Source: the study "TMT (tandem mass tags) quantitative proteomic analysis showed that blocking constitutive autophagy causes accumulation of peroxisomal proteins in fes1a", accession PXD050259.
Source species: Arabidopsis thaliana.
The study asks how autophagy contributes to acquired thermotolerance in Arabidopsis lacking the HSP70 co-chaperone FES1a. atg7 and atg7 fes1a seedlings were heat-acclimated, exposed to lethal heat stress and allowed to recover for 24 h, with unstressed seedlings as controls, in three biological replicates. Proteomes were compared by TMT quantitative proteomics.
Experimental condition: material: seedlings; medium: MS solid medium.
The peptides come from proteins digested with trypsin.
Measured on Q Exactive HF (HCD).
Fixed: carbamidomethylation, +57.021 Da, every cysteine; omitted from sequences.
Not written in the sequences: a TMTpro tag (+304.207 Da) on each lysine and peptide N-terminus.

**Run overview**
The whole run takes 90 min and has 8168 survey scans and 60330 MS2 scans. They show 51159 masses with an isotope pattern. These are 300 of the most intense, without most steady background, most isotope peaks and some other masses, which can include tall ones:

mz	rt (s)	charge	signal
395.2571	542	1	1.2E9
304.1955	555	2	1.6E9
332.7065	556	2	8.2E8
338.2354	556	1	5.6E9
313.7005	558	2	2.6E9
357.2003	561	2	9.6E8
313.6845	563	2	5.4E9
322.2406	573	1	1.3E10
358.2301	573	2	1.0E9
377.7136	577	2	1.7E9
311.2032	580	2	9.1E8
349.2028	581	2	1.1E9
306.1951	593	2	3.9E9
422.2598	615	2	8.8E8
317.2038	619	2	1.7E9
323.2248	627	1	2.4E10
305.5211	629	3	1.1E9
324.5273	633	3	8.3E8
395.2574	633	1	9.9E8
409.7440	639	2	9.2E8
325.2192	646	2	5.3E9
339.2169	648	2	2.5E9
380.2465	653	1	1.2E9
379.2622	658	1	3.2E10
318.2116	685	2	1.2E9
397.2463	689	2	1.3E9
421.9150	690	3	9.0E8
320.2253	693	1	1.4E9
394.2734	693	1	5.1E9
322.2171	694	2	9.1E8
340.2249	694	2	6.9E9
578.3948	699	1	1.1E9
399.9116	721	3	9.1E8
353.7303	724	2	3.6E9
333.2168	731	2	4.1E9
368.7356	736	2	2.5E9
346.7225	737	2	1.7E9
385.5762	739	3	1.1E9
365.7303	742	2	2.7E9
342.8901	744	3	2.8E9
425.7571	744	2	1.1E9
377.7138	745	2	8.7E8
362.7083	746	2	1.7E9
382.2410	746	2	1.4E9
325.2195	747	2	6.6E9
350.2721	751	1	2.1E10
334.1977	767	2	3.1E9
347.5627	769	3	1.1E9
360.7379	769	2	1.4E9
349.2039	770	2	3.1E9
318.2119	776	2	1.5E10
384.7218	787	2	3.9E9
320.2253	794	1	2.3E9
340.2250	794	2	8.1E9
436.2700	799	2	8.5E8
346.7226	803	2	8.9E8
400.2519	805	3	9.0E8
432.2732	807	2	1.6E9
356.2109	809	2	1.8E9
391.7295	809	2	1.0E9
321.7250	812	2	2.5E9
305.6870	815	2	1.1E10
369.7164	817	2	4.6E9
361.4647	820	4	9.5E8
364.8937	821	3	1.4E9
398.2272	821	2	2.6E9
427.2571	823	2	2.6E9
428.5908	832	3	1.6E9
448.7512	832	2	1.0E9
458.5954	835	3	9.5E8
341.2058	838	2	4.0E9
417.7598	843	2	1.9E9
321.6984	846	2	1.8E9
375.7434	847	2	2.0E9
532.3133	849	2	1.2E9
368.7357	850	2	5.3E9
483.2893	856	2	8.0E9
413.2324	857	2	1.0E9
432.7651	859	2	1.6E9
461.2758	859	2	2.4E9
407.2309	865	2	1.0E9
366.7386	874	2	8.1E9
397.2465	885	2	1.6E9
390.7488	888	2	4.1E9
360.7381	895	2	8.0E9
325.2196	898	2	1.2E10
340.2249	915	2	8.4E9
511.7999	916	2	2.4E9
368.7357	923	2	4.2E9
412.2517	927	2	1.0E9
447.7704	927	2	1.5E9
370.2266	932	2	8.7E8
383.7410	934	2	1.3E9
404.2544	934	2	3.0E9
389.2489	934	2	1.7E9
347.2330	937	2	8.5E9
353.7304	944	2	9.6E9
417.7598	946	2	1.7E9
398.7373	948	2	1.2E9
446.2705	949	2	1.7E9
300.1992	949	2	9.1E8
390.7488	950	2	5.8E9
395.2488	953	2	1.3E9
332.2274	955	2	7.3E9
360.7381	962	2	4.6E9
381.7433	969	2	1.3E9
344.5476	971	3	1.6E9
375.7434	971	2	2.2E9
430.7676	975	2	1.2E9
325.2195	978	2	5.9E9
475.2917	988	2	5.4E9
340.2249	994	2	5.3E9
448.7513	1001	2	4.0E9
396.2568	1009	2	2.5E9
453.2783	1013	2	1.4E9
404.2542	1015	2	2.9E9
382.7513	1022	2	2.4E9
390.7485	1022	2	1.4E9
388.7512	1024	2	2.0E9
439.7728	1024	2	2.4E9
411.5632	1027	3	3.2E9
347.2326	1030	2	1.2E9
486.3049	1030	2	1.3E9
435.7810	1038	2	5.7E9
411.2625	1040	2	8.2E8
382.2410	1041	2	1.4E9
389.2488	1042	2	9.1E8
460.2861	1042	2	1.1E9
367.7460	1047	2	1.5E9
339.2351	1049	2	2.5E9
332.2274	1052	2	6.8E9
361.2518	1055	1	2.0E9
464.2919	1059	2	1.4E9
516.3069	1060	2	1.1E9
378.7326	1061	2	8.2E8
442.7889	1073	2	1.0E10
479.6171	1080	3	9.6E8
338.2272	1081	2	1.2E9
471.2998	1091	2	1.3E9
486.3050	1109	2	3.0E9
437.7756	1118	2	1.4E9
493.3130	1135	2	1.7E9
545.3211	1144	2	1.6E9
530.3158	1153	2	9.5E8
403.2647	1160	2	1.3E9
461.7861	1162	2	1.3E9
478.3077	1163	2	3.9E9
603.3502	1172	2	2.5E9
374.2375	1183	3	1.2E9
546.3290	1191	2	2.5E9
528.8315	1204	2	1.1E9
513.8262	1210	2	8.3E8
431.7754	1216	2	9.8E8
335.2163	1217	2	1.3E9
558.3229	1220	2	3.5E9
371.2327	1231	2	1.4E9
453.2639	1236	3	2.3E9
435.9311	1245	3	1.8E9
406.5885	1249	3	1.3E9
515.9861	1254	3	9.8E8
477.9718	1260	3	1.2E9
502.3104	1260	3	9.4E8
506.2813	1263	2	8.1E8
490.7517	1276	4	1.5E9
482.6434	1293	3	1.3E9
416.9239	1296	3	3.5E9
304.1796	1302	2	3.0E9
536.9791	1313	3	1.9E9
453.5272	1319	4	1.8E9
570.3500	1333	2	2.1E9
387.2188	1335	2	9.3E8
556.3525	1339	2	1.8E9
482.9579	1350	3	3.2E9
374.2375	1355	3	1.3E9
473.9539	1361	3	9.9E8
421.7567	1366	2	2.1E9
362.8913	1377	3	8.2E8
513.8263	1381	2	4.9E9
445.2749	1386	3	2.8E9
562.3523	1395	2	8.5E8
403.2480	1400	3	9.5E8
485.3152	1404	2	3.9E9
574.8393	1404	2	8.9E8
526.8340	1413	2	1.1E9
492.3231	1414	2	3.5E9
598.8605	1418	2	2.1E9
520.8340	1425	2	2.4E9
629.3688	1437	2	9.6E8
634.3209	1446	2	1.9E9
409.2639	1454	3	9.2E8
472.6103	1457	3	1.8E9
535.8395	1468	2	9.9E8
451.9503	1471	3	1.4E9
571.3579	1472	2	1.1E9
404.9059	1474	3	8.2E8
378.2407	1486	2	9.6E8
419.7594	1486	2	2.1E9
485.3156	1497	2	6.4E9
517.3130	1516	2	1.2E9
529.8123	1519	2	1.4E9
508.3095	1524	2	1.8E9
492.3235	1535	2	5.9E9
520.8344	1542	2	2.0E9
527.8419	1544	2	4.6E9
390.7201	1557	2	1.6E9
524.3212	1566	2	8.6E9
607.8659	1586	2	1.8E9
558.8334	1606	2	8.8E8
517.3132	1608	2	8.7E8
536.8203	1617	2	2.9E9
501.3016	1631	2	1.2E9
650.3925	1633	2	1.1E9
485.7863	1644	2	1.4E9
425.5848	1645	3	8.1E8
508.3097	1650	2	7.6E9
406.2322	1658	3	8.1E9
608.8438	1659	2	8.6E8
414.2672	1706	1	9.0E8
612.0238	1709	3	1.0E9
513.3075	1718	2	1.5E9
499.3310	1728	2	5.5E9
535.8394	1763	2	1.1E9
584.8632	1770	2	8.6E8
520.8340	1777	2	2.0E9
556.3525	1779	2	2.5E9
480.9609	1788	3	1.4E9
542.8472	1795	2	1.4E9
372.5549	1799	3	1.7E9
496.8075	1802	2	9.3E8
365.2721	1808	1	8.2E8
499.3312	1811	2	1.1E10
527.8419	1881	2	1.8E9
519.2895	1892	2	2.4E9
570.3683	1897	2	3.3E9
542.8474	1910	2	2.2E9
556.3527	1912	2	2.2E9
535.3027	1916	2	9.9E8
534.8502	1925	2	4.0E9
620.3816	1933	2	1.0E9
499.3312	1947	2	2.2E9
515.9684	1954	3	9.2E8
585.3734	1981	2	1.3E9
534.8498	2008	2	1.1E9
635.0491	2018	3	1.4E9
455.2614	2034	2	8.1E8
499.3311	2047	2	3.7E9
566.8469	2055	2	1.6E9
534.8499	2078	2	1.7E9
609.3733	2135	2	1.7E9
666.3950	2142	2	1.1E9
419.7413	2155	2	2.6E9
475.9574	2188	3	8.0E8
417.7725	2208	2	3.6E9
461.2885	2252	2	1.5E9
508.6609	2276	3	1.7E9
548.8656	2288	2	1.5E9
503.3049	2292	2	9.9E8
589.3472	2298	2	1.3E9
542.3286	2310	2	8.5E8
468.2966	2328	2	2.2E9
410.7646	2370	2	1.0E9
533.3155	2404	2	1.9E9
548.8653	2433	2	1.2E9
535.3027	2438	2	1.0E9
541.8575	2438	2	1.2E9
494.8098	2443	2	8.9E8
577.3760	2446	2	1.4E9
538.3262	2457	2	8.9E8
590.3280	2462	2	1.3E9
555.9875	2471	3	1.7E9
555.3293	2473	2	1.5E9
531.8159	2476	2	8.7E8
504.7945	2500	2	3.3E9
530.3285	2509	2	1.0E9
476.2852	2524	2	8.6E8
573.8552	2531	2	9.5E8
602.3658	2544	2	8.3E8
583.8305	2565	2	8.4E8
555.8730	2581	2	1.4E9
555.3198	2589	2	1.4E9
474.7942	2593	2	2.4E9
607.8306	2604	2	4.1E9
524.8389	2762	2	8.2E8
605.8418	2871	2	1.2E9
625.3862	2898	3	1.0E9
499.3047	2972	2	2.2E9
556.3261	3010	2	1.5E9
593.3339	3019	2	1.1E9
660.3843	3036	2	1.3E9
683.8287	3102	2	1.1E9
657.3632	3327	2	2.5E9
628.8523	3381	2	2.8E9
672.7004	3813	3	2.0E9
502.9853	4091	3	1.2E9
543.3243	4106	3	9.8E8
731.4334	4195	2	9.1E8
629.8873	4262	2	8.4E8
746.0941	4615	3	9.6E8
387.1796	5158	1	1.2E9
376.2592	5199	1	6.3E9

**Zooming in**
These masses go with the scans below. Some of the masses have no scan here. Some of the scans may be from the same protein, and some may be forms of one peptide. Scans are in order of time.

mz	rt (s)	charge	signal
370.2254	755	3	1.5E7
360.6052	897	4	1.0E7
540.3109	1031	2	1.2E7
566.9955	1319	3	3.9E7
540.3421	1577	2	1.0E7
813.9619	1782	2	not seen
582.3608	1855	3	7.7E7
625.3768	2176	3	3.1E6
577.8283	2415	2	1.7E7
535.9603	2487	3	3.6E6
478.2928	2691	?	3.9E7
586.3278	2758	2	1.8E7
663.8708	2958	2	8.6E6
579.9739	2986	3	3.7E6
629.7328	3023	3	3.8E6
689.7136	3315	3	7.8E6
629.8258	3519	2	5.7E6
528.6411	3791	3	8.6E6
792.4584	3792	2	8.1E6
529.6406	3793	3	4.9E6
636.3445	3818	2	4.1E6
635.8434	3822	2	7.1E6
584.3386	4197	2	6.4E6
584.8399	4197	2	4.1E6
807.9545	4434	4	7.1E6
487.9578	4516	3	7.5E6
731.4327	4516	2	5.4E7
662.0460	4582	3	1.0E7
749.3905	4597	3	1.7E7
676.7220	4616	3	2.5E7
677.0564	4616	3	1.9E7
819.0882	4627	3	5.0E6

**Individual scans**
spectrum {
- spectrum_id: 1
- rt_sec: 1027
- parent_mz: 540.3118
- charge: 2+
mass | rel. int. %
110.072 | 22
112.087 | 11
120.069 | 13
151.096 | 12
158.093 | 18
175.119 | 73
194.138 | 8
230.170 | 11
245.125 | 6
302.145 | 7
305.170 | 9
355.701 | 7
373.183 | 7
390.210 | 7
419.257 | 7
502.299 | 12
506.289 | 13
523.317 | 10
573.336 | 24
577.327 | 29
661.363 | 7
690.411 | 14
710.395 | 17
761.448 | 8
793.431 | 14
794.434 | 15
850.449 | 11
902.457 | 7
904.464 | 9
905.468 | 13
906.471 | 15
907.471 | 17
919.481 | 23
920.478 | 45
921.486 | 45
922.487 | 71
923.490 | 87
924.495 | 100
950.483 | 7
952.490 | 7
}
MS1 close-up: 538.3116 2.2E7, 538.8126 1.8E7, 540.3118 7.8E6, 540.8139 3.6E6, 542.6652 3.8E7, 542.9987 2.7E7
Ions assigned:
112.087: immonium R-NH3
158.093: y(1)-NH3
175.119: y(1)
245.125: y(2)-NH3
302.145: y(3)-NH3
373.183: y(4)-NH3
390.210: y(4)
419.257: b(1)
506.289: b(2)
577.327: b(3)
661.363: y(7)
690.411: b(4)
761.448: b(5)
Hits:
  NSAIAGSR (prob. 99%)

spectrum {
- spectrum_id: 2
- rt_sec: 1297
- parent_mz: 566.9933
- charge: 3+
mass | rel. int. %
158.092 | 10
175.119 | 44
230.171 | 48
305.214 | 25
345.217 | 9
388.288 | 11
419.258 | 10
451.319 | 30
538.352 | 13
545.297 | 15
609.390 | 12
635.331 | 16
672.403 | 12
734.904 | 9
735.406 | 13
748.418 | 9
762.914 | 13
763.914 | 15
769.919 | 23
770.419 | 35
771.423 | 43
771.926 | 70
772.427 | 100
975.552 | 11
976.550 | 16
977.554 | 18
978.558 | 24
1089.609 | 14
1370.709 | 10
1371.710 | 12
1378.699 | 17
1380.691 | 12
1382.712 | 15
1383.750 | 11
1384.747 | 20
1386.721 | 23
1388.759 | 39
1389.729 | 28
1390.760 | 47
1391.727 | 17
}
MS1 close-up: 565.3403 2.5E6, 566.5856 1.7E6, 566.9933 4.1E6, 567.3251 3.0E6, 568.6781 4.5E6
Ions assigned:
158.092: y(1)-NH3
175.119: y(1)
305.214: intact tag
419.258: b(1)
635.331: b(3)
748.418: b(4)
Hits:
  NSEISKQER (prob. 90%)

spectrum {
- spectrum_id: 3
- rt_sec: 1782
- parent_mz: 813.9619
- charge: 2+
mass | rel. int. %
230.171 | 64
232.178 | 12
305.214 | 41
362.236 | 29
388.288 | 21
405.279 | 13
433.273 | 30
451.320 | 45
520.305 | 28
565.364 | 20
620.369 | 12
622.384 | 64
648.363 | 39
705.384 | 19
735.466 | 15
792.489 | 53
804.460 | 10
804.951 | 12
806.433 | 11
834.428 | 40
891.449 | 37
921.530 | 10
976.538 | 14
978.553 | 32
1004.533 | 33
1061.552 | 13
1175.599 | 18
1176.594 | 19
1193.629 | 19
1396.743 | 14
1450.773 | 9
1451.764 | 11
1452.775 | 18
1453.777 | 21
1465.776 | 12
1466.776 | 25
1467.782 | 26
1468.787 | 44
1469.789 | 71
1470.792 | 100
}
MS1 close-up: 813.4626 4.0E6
Ions assigned:
305.214: intact tag
362.236: b(1)
405.279: a(2)
433.273: b(2)
451.320: y(1)
520.305: b(3)
565.364: y(2)
620.369: a(4)
622.384: y(3)
648.363: b(4)
705.384: b(5)
735.466: y(4)
792.489: y(5)
804.460: prec-H2O++
804.951: prec-NH3++
806.433: a(6)
834.428: b(6)
891.449: b(7)
921.530: y(6)
976.538: a(8)
978.553: y(7)
1004.533: b(8)
1061.552: b(9)
1175.599: b(10)
1176.594: b(10) 13C
Hits:
  GASQGEGLGNK with an M+1 precursor (prob. 99%)

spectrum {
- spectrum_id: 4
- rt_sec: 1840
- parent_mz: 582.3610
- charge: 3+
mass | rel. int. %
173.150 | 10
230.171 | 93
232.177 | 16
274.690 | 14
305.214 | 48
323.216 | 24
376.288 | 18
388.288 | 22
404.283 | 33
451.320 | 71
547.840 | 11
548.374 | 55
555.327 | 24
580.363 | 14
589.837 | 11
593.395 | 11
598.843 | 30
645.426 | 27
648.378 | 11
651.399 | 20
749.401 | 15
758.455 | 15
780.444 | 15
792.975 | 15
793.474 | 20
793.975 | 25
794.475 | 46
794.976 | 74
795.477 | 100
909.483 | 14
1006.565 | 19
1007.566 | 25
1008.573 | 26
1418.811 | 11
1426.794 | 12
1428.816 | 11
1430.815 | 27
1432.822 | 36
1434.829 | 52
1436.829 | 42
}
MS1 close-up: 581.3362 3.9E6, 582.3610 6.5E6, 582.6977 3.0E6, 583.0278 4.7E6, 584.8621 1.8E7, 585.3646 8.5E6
Ions assigned:
305.214: intact tag
376.288: a(1)
404.283: b(1)
451.320: y(1)
547.840: b(4)++
580.363: y(2)
651.399: y(3)
780.444: y(4)
909.483: y(5)
Hits:
  VKEEAEK (prob. 99%)

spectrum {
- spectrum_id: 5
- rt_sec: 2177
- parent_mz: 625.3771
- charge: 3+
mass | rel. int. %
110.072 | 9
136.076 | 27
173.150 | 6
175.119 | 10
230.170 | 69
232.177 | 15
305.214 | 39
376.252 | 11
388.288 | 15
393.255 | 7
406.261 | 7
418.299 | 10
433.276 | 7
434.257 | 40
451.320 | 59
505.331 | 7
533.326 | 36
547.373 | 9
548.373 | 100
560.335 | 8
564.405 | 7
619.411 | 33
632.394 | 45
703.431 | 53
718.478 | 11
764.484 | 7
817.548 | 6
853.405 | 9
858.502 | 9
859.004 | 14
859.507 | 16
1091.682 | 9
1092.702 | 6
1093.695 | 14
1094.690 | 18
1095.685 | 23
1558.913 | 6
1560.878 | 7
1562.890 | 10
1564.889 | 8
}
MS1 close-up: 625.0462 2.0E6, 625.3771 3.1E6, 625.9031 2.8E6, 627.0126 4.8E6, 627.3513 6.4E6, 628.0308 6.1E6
Ions assigned:
305.214: intact tag
376.252: b(1)
433.276: b(2)
451.320: y(1)
547.373: y(2)-NH3
548.373: y(2)-NH3 13C
564.405: y(2)
764.484: y(4)
Hits:
  AGKEDEALK with an M+1 precursor (prob. 80%)
  another sequence or form (prob. 20%)

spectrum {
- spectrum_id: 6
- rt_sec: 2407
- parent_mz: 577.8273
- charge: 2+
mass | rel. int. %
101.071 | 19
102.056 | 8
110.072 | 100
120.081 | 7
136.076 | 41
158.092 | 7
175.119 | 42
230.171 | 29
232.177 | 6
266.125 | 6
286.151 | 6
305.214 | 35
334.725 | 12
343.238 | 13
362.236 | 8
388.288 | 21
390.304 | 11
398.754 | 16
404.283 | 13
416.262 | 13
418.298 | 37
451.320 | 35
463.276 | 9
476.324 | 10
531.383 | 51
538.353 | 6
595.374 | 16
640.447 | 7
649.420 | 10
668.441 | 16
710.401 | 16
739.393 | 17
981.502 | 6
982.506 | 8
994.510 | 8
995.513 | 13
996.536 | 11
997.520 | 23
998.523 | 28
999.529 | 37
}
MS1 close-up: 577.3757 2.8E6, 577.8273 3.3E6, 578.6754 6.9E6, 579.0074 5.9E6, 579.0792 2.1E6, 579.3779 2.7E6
Ions assigned:
101.071: immonium Q
102.056: immonium E
120.081: immonium F
158.092: y(1)-NH3
175.119: y(1)
286.151: y(2)-NH3
305.214: intact tag
362.236: b(1)
416.262: y(3)
739.393: b(4)
Hits:
  GFTEIQR (prob. 85%)
  GFTELQR (prob. 5%)
Mass alone cannot separate the I and L versions.

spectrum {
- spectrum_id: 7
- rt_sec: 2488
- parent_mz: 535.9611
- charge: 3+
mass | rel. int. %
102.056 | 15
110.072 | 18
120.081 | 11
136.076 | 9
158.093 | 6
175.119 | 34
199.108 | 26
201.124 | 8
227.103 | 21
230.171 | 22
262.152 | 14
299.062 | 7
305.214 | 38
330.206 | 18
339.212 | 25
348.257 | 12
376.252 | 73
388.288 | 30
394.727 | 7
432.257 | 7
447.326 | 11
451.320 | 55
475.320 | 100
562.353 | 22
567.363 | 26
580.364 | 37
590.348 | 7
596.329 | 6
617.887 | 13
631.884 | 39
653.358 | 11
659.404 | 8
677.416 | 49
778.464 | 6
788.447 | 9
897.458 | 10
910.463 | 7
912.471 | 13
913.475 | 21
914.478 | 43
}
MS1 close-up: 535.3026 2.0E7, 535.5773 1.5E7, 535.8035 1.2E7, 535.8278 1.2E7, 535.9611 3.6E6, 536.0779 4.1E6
Ions assigned:
110.072: immonium H
136.076: immonium Y
158.093: y(1)-NH3
175.119: y(1)
305.214: intact tag
596.329: y(5)
897.458: b(6)
Hits:
  YGDGSIIINHGR (prob. 45%)
  another sequence or form (prob. 55%)

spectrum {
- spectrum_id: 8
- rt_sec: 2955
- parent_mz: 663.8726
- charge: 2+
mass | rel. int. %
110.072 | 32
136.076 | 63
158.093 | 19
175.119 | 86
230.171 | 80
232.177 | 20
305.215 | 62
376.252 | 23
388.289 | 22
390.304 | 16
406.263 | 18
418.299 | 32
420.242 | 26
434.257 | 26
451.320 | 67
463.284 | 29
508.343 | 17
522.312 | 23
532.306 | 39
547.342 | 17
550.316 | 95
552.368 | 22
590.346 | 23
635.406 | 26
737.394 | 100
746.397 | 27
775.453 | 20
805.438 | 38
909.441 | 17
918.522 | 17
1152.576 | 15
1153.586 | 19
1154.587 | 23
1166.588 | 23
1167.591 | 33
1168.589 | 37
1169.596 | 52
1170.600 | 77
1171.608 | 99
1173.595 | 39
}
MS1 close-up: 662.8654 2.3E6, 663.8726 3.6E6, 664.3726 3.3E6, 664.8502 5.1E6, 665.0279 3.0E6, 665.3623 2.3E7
Ions assigned:
136.076: immonium Y
158.093: y(1)-NH3
175.119: y(1)
305.215: intact tag
390.304: a(1)
418.299: b(1)
590.346: b(3)
737.394: y(6)
805.438: b(5)
909.441: y(8)
918.522: b(6)
Hits:
  LGDTNLYAR (prob. 99%)

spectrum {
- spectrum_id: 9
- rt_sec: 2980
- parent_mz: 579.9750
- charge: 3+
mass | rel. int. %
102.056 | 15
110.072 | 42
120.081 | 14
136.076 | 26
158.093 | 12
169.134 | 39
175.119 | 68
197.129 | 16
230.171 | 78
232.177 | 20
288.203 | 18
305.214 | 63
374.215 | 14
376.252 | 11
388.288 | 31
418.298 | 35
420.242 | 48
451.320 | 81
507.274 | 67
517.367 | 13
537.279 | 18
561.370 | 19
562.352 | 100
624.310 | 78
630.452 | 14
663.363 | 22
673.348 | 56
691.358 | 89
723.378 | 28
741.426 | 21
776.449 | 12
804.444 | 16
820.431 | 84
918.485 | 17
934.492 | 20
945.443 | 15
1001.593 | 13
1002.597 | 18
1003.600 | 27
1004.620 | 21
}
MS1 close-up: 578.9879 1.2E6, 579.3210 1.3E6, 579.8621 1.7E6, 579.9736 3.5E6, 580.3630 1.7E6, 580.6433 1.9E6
Ions assigned:
136.076: immonium Y
158.093: y(1)-NH3
169.134: internal-PV-CO
175.119: y(1)
197.129: internal-PV
305.214: intact tag
374.215: y(3)
420.242: b(1)
507.274: b(2)
537.279: y(4)
624.310: y(5)
663.363: a(4)
673.348: b(4)-H2O
691.358: b(4)
723.378: y(6)
776.449: a(5)
804.444: b(5)
820.431: y(7)
918.485: b(6)
Hits:
  DSPSINPVSYAQR (prob. 99%)

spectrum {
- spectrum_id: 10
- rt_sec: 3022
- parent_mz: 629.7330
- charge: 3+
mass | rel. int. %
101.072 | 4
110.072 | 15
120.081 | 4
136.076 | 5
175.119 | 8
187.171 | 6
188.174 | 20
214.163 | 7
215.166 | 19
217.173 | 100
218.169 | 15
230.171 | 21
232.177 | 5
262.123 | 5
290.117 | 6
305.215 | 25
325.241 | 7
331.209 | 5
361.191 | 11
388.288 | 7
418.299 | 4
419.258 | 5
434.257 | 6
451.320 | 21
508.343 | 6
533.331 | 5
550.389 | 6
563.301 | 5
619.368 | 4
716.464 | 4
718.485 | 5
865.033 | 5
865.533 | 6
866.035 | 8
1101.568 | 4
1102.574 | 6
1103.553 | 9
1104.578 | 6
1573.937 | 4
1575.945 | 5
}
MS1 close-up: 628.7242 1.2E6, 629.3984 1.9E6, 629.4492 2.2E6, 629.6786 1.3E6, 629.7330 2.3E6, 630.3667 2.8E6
Ions assigned:
305.215: intact tag
434.257: b(1)
451.320: y(1)
550.389: y(2)
563.301: b(2)
619.368: b(5)++
Hits:
  EEIKEVVK with an M+1 precursor (prob. 90%)

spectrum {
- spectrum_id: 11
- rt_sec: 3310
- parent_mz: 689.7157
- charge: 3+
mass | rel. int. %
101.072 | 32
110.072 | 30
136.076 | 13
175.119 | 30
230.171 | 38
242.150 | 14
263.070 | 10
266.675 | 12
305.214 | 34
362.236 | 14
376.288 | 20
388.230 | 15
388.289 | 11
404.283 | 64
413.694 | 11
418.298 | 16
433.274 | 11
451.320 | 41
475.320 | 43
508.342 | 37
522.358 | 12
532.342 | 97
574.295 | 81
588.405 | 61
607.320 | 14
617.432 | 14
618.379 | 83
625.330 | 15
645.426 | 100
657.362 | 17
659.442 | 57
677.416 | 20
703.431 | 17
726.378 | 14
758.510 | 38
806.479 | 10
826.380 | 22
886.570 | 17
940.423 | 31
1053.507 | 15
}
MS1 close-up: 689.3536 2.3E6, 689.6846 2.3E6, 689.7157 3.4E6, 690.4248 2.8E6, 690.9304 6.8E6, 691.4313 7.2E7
Ions assigned:
101.072: immonium Q
110.072: immonium H
175.119: y(1)
242.150: internal-QI
305.214: intact tag
376.288: a(1)
388.230: y(3)
404.283: b(1)
413.694: y(7)++
532.342: b(2)
574.295: y(5)
617.432: a(3)
645.426: b(3)
758.510: b(4)
826.380: y(7)
886.570: b(5)
940.423: y(8)
1053.507: y(9)
Hits:
  VQIIQQINHDGEVNR (prob. 99%)

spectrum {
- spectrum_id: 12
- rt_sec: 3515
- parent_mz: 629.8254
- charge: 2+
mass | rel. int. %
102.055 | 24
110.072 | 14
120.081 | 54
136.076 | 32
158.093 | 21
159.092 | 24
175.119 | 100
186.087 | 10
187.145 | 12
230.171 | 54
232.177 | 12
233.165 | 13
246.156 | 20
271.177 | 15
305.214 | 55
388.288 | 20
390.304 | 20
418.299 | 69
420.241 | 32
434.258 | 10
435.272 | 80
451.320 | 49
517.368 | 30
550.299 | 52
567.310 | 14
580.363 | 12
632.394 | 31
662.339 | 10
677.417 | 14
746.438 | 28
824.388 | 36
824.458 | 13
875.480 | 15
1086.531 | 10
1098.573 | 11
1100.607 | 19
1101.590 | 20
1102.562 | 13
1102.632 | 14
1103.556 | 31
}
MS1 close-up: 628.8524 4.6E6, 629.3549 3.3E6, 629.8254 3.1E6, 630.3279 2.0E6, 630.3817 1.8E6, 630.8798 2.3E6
Ions assigned:
120.081: immonium F
158.093: y(1)-NH3
175.119: y(1)
271.177: y(2)-NH3
305.214: intact tag
435.272: y(3)
550.299: y(4)
824.388: b(5)
Hits:
  MSADDFIR (prob. 90%)

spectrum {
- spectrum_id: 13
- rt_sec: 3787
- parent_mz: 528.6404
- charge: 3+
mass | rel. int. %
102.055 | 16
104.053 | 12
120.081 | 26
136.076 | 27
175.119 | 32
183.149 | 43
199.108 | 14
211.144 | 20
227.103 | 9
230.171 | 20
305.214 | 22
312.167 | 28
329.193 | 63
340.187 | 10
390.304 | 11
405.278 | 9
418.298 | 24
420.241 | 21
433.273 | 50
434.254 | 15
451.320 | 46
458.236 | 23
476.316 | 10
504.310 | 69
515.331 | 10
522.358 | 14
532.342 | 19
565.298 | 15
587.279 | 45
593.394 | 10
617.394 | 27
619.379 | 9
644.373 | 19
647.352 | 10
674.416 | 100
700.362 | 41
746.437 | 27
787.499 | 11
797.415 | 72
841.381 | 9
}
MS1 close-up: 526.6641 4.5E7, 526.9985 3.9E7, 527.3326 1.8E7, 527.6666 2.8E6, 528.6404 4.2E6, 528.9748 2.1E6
Ions assigned:
102.055: immonium E
175.119: y(1)
183.149: internal-LP-CO
199.108: internal-EP-CO
211.144: internal-LP
227.103: internal-EP
305.214: intact tag
312.167: y(3)-NH3
329.193: y(3)
340.187: internal-PLE
405.278: a(1)
433.273: b(1)
458.236: y(4)
476.316: a(2)
504.310: b(2)
587.279: y(5)
617.394: b(3)
674.416: b(4)
700.362: y(6)
787.499: b(5)
797.415: y(7)
Hits:
  QALGLPLEEPGR (prob. 99%)

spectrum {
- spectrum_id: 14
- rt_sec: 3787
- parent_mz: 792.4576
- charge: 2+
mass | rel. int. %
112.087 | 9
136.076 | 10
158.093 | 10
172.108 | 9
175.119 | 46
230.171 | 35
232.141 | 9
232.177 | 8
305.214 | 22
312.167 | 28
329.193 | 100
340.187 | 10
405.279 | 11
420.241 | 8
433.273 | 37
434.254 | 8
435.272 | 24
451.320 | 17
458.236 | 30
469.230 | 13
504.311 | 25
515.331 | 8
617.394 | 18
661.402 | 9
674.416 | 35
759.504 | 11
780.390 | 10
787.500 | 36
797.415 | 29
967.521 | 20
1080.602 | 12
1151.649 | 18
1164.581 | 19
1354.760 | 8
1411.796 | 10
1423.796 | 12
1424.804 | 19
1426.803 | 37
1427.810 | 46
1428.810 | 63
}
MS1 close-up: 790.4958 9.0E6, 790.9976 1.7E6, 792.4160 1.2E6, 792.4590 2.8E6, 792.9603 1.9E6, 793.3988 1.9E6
Same neutral mass as scan 13, in a different charge state and at about the same time. Shared peaks include that scan's b(2), b(3), b(4), b(5), y(1), y(3), y(4) and y(7).
Ions assigned:
112.087: immonium R-NH3
158.093: y(1)-NH3
175.119: y(1)
232.141: y(2)
305.214: intact tag
312.167: y(3)-NH3
329.193: y(3)
340.187: internal-PLE
405.279: a(1)
433.273: b(1)
458.236: y(4)
469.230: internal-PLEE
504.311: b(2)
617.394: b(3)
674.416: b(4)
759.504: a(5)
780.390: y(7)-NH3
787.500: b(5)
797.415: y(7)
967.521: y(9)
1080.602: y(10)
1151.649: y(11)
Hits:
  QALGLPLEEPGR (prob. 99%)

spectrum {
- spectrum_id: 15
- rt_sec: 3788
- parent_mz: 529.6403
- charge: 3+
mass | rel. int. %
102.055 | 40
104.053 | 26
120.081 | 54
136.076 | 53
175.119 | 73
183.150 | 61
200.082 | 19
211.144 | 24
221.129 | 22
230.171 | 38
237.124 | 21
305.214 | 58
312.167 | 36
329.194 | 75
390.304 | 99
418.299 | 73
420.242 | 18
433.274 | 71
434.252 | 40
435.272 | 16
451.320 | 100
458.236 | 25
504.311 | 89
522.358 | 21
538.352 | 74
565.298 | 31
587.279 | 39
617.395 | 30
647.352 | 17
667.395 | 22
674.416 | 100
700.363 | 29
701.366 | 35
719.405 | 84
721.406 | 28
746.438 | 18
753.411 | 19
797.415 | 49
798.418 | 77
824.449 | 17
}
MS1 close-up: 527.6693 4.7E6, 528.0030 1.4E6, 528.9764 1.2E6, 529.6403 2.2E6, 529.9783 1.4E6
Ions assigned:
102.055: immonium E
175.119: y(1)
305.214: intact tag
312.167: y(3)-NH3
329.194: y(3)
433.274: b(1)
458.236: y(4)
504.311: b(2)
587.279: y(5)
617.395: b(3)
674.416: b(4)
700.363: y(6)
701.366: y(6) 13C
797.415: y(7)
798.418: y(7) 13C
Hits:
  QALGLPLEEPGR with an M+3 precursor (prob. 90%)

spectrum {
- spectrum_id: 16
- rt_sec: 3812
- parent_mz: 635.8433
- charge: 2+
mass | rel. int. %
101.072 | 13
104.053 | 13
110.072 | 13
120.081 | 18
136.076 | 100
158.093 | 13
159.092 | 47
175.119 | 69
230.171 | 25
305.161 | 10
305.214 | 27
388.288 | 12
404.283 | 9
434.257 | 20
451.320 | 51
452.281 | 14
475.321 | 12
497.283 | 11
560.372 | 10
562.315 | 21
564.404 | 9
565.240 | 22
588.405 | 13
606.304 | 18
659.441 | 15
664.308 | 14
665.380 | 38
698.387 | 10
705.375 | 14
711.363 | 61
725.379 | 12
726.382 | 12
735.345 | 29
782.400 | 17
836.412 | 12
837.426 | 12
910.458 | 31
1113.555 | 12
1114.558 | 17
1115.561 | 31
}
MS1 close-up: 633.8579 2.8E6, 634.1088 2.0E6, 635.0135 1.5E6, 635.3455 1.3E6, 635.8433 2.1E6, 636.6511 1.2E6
Ions assigned:
104.053: immonium M
120.081: immonium F
158.093: y(1)-NH3
175.119: y(1)
305.161: y(2)-NH3
305.214: intact tag
434.257: b(1)
606.304: b(3)
665.380: y(5)
705.375: b(4)
836.412: b(5)
837.426: y(7)
Hits:
  EGDVMLFR (prob. 99%)
Another precursor seems to contribute: FGSDAQYVAVGSMDR, charge 3, m/z 636.31; its peaks: y(5) 565.240, y(6) 664.308, b(4) 711.363, y(7) 735.345, b(5) 782.400, b(6) 910.458

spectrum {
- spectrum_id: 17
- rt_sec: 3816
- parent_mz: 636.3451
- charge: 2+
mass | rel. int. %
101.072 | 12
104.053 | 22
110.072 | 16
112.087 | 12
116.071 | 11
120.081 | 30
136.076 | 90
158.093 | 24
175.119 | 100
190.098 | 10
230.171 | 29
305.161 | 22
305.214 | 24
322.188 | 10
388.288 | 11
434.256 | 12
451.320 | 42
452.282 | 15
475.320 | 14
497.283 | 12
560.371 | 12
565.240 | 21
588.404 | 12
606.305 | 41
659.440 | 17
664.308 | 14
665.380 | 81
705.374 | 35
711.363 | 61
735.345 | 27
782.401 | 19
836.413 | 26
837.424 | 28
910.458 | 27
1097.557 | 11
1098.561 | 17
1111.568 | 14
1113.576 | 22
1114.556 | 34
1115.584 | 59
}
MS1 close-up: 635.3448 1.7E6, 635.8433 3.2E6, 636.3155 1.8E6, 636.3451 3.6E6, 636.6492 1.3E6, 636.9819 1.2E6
Ions assigned:
104.053: immonium M
112.087: immonium R-NH3
120.081: immonium F
158.093: y(1)-NH3
175.119: y(1)
305.161: y(2)-NH3
305.214: intact tag
322.188: y(2)
434.256: b(1)
606.305: b(3)
665.380: y(5)
705.374: b(4)
836.413: b(5)
837.424: y(7)
Hits:
  EGDVMLFR with an M+1 precursor (prob. 99%)

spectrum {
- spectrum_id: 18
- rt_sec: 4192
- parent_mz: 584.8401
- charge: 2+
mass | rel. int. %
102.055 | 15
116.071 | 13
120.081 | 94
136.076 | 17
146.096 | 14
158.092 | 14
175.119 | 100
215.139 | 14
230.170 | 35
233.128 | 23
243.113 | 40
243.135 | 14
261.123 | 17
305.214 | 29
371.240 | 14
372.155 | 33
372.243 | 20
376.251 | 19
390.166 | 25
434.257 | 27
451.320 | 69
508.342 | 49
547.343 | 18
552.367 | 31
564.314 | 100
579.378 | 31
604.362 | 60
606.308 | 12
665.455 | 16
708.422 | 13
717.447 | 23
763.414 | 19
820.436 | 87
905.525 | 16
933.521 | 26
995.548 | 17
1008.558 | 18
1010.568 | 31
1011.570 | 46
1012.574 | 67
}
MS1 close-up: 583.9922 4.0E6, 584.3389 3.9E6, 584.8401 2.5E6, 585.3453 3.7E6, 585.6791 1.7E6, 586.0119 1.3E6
Ions assigned:
102.055: immonium E
120.081: immonium F
158.092: y(1)-NH3
175.119: y(1)
305.214: intact tag
376.251: b(1)
564.314: y(4)
604.362: b(3)
717.447: b(4)
Hits:
  AIDLFER with an M+1 precursor (prob. 80%)
  ALDLFER with an M+1 precursor (prob. 5%)
Mass alone cannot separate the I and L versions.

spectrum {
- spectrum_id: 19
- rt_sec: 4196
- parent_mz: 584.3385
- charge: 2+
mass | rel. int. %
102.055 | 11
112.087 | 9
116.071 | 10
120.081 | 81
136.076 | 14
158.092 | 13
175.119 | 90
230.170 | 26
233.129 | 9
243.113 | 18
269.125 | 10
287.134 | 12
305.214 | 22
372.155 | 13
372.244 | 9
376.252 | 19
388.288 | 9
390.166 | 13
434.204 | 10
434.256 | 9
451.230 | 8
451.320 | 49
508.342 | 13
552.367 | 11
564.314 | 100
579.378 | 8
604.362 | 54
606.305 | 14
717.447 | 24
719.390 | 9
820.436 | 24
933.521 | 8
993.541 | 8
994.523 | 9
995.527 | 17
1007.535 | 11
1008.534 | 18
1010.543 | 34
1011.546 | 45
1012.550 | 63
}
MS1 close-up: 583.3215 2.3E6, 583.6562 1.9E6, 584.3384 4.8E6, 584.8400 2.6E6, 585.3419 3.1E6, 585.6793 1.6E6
Ions assigned:
102.055: immonium E
112.087: immonium R-NH3
120.081: immonium F
158.092: y(1)-NH3
175.119: y(1)
287.134: y(2)-NH3
305.214: intact tag
376.252: b(1)
434.204: y(3)-NH3
451.230: y(3)
564.314: y(4)
604.362: b(3)
717.447: b(4)
Hits:
  AIDLFER (prob. 45%)
  ALDLFER (prob. 45%)
Mass alone cannot separate the I and L versions.

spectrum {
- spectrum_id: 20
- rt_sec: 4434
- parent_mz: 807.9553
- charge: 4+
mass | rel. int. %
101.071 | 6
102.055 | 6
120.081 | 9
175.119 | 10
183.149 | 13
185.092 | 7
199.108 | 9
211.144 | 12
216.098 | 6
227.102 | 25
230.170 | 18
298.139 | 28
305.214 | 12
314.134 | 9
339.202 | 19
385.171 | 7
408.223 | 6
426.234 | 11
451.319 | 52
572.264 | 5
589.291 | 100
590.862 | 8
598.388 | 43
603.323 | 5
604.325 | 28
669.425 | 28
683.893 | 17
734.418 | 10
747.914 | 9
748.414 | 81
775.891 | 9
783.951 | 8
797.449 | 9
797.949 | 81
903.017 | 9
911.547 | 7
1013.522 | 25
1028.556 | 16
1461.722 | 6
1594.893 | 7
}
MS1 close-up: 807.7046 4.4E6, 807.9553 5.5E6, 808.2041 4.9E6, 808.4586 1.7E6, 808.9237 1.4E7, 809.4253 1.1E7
Ions assigned:
101.071: immonium Q
102.055: immonium E
120.081: immonium F
183.149: internal-PL-CO
185.092: internal-SP
199.108: internal-PE-CO
211.144: internal-PL
216.098: internal-QS
227.102: internal-PE
298.139: internal-PEA
305.214: intact tag
314.134: internal-SPE
339.202: internal-PLQ
385.171: internal-SPEA
426.234: internal-PLQS
451.319: y(1)
590.862: b(5)++
598.388: y(2)
669.425: y(3)
683.893: b(7)++
748.414: b(8)++
797.949: b(9)++
903.017: b(11)++
911.547: y(5)
1594.893: b(9)
Hits:
  KSLNEGEEVPLQSPEAIEAFK with an M+1 precursor (prob. 85%)
  another sequence or form (prob. 15%)

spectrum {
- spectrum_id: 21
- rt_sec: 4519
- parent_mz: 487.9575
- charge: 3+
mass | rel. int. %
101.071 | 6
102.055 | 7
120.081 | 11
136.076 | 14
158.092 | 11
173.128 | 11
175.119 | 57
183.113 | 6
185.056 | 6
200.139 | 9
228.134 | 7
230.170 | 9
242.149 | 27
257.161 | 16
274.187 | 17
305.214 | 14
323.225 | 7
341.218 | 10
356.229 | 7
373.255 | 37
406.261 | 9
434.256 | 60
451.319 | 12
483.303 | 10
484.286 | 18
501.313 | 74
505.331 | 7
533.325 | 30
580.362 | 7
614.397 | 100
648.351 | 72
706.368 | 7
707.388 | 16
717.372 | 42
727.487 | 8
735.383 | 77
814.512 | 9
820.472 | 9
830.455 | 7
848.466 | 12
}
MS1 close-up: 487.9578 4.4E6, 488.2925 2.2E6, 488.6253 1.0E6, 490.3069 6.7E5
Ions assigned:
101.071: immonium Q
102.055: immonium E
158.092: y(1)-NH3
175.119: y(1)
200.139: internal-QV-CO
228.134: internal-QV
242.149: internal-LQ
257.161: y(2)-NH3
274.187: y(2)
305.214: intact tag
341.218: internal-LQV
356.229: y(3)-NH3
373.255: y(3)
406.261: a(1)
434.256: b(1)
483.303: y(4)-H2O
484.286: y(4)-NH3
501.313: y(4)
505.331: a(2)
533.325: b(2)
614.397: y(5)
648.351: b(3)
707.388: a(4)
717.372: b(4)-H2O
727.487: y(6)
735.383: b(4)
814.512: y(7)
820.472: a(5)
830.455: b(5)-H2O
848.466: b(5)
Hits:
  EVDSILQVVR (prob. 99%)

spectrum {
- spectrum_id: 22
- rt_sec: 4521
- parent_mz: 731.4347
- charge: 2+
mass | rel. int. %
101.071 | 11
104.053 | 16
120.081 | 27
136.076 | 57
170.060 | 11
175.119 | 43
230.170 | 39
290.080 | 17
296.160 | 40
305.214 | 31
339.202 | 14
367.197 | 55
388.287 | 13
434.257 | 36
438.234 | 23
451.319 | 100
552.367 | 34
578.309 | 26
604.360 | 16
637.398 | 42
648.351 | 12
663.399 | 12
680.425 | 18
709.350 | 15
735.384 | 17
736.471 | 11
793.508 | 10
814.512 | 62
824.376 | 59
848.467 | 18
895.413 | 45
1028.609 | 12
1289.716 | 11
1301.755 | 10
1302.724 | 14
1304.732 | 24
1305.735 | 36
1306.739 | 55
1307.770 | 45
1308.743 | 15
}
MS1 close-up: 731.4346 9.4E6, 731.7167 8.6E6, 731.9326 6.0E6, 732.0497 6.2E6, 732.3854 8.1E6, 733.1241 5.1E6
Same neutral mass as scan 21, in a different charge state and at about the same time. Recurring here: that scan's b(1), b(3), b(4), b(5), y(1) and y(7).
Ions assigned:
101.071: immonium Q
175.119: y(1)
305.214: intact tag
434.257: b(1)
648.351: b(3)
735.384: b(4)
814.512: y(7)
848.467: b(5)
1028.609: y(9)
Hits:
  EVDSILQVVR (prob. 99%)
Another precursor seems to contribute: ESGMDALDNYLQTK, charge 3, m/z 731.72; its peaks: y(1) 451.319, y(2) 552.367, b(3) 578.309, y(3) 680.425, b(4) 709.350, y(4) 793.508, b(5) 824.376, b(6) 895.413

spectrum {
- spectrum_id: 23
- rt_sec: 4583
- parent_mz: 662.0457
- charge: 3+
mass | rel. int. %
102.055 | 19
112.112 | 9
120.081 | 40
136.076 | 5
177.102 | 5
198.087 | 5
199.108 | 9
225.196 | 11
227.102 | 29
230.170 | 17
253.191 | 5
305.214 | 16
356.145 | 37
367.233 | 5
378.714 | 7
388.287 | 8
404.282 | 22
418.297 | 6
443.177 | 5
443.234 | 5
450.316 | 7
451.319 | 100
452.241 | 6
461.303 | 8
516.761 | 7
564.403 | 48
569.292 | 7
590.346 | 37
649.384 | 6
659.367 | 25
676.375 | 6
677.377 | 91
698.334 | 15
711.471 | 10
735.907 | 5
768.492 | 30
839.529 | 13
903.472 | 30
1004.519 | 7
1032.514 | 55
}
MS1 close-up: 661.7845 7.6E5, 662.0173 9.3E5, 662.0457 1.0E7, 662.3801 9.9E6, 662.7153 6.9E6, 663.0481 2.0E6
Ions assigned:
102.055: immonium E
120.081: immonium F
199.108: internal-PE-CO
227.102: internal-PE
305.214: intact tag
356.145: internal-PEE
404.282: b(1)
443.177: internal-ESPE
451.319: y(1)
461.303: b(2)
564.403: y(2)
590.346: b(3)
649.384: a(4)
659.367: b(4)-H2O
677.377: b(4)
711.471: y(3)
768.492: y(4)
839.529: y(5)
903.472: b(6)
1004.519: a(7)
1032.514: b(7)
Hits:
  VGESPEEIAGFLK (prob. 99%)

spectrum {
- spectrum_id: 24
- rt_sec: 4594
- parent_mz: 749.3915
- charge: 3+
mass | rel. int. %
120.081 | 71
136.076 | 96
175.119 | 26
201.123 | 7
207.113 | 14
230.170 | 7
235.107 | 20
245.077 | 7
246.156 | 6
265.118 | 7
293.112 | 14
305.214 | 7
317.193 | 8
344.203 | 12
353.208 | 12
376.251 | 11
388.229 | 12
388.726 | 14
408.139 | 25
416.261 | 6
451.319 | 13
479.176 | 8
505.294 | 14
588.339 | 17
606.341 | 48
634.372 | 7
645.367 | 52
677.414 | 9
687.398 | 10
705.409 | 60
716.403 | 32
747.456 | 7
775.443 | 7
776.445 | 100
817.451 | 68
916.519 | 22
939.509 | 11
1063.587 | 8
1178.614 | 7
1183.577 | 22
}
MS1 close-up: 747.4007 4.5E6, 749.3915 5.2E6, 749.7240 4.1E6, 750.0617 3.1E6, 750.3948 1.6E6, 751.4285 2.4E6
Ions assigned:
120.081: immonium F
136.076: immonium Y
175.119: y(1)
201.123: internal-TV
207.113: internal-AY-CO
235.107: internal-AY
245.077: internal-ED
246.156: y(2)
265.118: internal-YE-CO
293.112: internal-YE
305.214: intact tag
317.193: y(3)
376.251: b(1)
388.229: y(4)
408.139: internal-YED
479.176: internal-AYED
505.294: b(2)
606.341: b(3)
645.367: y(7)
677.414: a(4)
687.398: b(4)-H2O
705.409: b(4)
716.403: y(8)
776.445: b(5)
817.451: y(9)
916.519: y(10)
939.509: b(6)
1063.587: y(11)
1178.614: y(12)
1183.577: b(8)
Hits:
  AETVAYEDFVTAGSIAAAR (prob. 99%)

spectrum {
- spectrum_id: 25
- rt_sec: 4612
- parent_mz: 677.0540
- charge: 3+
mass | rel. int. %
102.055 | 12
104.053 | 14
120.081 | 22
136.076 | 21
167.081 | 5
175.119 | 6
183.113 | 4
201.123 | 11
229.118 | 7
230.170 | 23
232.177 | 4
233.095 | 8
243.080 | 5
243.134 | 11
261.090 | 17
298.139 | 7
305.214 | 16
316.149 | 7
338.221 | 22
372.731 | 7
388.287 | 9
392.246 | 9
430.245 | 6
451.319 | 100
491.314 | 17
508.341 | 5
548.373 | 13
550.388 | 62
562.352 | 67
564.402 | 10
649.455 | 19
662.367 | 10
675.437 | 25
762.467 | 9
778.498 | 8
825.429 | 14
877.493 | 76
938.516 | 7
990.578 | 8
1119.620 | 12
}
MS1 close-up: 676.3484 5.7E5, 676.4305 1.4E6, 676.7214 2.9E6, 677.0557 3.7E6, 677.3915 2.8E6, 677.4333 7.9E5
Ions assigned:
102.055: immonium E
104.053: immonium M
183.113: internal-LS-H2O
201.123: internal-LS
229.118: internal-DL
233.095: internal-EM-CO
243.080: internal-EM-H2O
243.134: internal-LE
261.090: internal-EM
298.139: internal-LSD-H2O
305.214: intact tag
316.149: internal-LSD
392.246: b(1)
451.319: y(1)
491.314: b(2)
550.388: y(2)
562.352: b(3)
649.455: y(3)
675.437: b(4)
762.467: b(5)
778.498: y(4)
877.493: b(6)
990.578: b(7)
1119.620: b(8)
Hits:
  SVALSDLEMEVVK with an M+1 precursor (prob. 99%)

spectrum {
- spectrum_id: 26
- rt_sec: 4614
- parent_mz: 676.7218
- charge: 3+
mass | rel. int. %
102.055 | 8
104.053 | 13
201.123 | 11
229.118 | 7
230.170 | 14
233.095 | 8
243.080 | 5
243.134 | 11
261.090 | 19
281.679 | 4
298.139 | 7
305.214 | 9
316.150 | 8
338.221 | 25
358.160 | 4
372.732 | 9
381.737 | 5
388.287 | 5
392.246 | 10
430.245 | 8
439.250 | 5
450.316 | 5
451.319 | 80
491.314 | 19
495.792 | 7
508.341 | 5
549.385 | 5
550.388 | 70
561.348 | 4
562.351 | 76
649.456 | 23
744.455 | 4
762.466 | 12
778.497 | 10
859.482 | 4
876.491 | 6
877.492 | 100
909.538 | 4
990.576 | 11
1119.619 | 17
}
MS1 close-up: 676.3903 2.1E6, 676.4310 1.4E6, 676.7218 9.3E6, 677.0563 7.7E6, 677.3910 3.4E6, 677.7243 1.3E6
Ions assigned:
102.055: immonium E
104.053: immonium M
201.123: internal-LS
229.118: internal-DL
233.095: internal-EM-CO
243.080: internal-EM-H2O
243.134: internal-LE
261.090: internal-EM
298.139: internal-LSD-H2O
305.214: intact tag
316.150: internal-LSD
358.160: internal-DLE
392.246: b(1)
451.319: y(1)
491.314: b(2)
550.388: y(2)
562.351: b(3)
649.456: y(3)
744.455: b(5)-H2O
762.466: b(5)
778.497: y(4)
859.482: b(6)-H2O
877.492: b(6)
909.538: y(5)
990.576: b(7)
1119.619: b(8)
Hits:
  SVALSDLEMEVVK (prob. 99%)

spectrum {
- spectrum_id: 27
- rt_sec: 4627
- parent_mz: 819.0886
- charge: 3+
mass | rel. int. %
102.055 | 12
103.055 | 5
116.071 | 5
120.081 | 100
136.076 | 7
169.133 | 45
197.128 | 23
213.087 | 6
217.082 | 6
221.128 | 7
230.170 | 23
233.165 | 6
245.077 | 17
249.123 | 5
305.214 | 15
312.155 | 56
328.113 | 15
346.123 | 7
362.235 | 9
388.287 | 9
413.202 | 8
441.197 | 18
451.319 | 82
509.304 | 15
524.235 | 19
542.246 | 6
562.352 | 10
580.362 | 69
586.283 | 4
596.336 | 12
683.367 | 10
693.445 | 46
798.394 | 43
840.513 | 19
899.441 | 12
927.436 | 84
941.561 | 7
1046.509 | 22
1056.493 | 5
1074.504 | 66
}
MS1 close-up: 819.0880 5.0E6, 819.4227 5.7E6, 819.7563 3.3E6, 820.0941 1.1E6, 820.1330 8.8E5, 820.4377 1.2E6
Ions assigned:
102.055: immonium E
120.081: immonium F
169.133: internal-PV-CO
197.128: internal-PV
217.082: internal-DE-CO
221.128: internal-TF-CO
245.077: internal-DE
249.123: internal-TF
305.214: intact tag
312.155: internal-PVD
328.113: internal-DET-H2O
346.123: internal-DET
362.235: b(1)
441.197: internal-PVDE
451.319: y(1)
509.304: b(2)
542.246: internal-PVDET
562.352: y(2)-H2O
580.362: y(2)
596.336: b(3)
683.367: b(4)
693.445: y(3)
798.394: b(5)
840.513: y(4)
899.441: a(6)
927.436: b(6)
941.561: y(5)
1046.509: a(7)
1056.493: b(7)-H2O
1074.504: b(7)
Hits:
  GFSSDEFPVDETFLEK (prob. 99%)

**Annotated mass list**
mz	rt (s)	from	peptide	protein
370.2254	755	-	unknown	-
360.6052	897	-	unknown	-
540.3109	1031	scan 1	NSAIAGSR	NPF8.3
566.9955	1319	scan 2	NSEISKQER	PTAC10
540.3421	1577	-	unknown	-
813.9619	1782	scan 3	GASQGEGLGNK with an M+1 precursor	ENGD-2
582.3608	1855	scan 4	VKEEAEK	ENGD-2
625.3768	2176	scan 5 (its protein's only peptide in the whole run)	AGKEDEALK with an M+1 precursor (uncertain)	At2g18940, if the peptide is right (rests on one peptide)
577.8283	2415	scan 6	GFTEIQR	NPF8.3 (or a close relative)
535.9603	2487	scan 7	YGDGSIIINHGR (only a guess)	URE, if the peptide is right
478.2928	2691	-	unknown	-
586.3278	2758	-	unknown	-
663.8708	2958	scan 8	LGDTNLYAR	URE
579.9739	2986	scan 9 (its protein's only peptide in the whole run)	DSPSINPVSYAQR	Large ribosomal subunit protein uL1c (A0A654F199) (rests on one peptide)
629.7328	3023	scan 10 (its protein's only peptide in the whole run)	EEIKEVVK with an M+1 precursor	UGT87A2 (rests on one peptide)
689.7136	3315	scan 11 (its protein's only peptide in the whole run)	VQIIQQINHDGEVNR	MSI1 (rests on one peptide)
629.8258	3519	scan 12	MSADDFIR	BIG2
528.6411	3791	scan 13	QALGLPLEEPGR	PTAC10
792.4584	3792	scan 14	QALGLPLEEPGR	PTAC10
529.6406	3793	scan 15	QALGLPLEEPGR with an M+3 precursor	PTAC10
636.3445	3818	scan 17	EGDVMLFR with an M+1 precursor	ENGD-2
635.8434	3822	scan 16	EGDVMLFR	ENGD-2
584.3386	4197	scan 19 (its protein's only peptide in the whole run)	AIDLFER (I or L uncertain)	At2g18940 (or a close relative) (rests on one peptide)
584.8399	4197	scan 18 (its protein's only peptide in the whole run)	AIDLFER with an M+1 precursor (I or L uncertain)	At2g18940 (or a close relative) (rests on one peptide)
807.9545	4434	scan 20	KSLNEGEEVPLQSPEAIEAFK with an M+1 precursor	PTAC10
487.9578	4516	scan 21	EVDSILQVVR	ENGD-2
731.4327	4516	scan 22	EVDSILQVVR	ENGD-2
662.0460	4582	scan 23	VGESPEEIAGFLK	BIG2
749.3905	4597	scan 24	AETVAYEDFVTAGSIAAAR	ENGD-2
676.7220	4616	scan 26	SVALSDLEMEVVK	ENGD-2
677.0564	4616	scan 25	SVALSDLEMEVVK with an M+1 precursor	ENGD-2
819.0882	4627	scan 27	GFSSDEFPVDETFLEK	PTAC10

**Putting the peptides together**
- Scans 1 and 6: 2 peptides of Protein NRT1/ PTR FAMILY 8.3 (NPF8.3, P46032). These scans cover residues 295-302 and 424-430 of its 585 residues. 1 of the peptides could also come from a close relative.
- Scans 2, 13, 14, 15, 20 and 27: 4 peptides of Protein PLASTID TRANSCRIPTIONALLY ACTIVE 10 (PTAC10, F4JF21). These scans cover residues 41-56, 94-114, 532-543 and 572-580 of its 668 residues.
- Scans 3, 4, 16, 17, 21, 22, 24, 25 and 26: 6 peptides of Obg-like ATPase 1 (ENGD-2, F4I3J0). These scans cover residues 131-141, 148-157, 211-217, 235-247, 377-395 and 411-418 of its 421 residues.
- Scans 12 and 23: 2 peptides of Brefeldin A-inhibited guanine nucleotide-exchange protein 2 (BIG2, Q9LZX8). These scans cover residues 645-657 and 764-771 of its 1793 residues.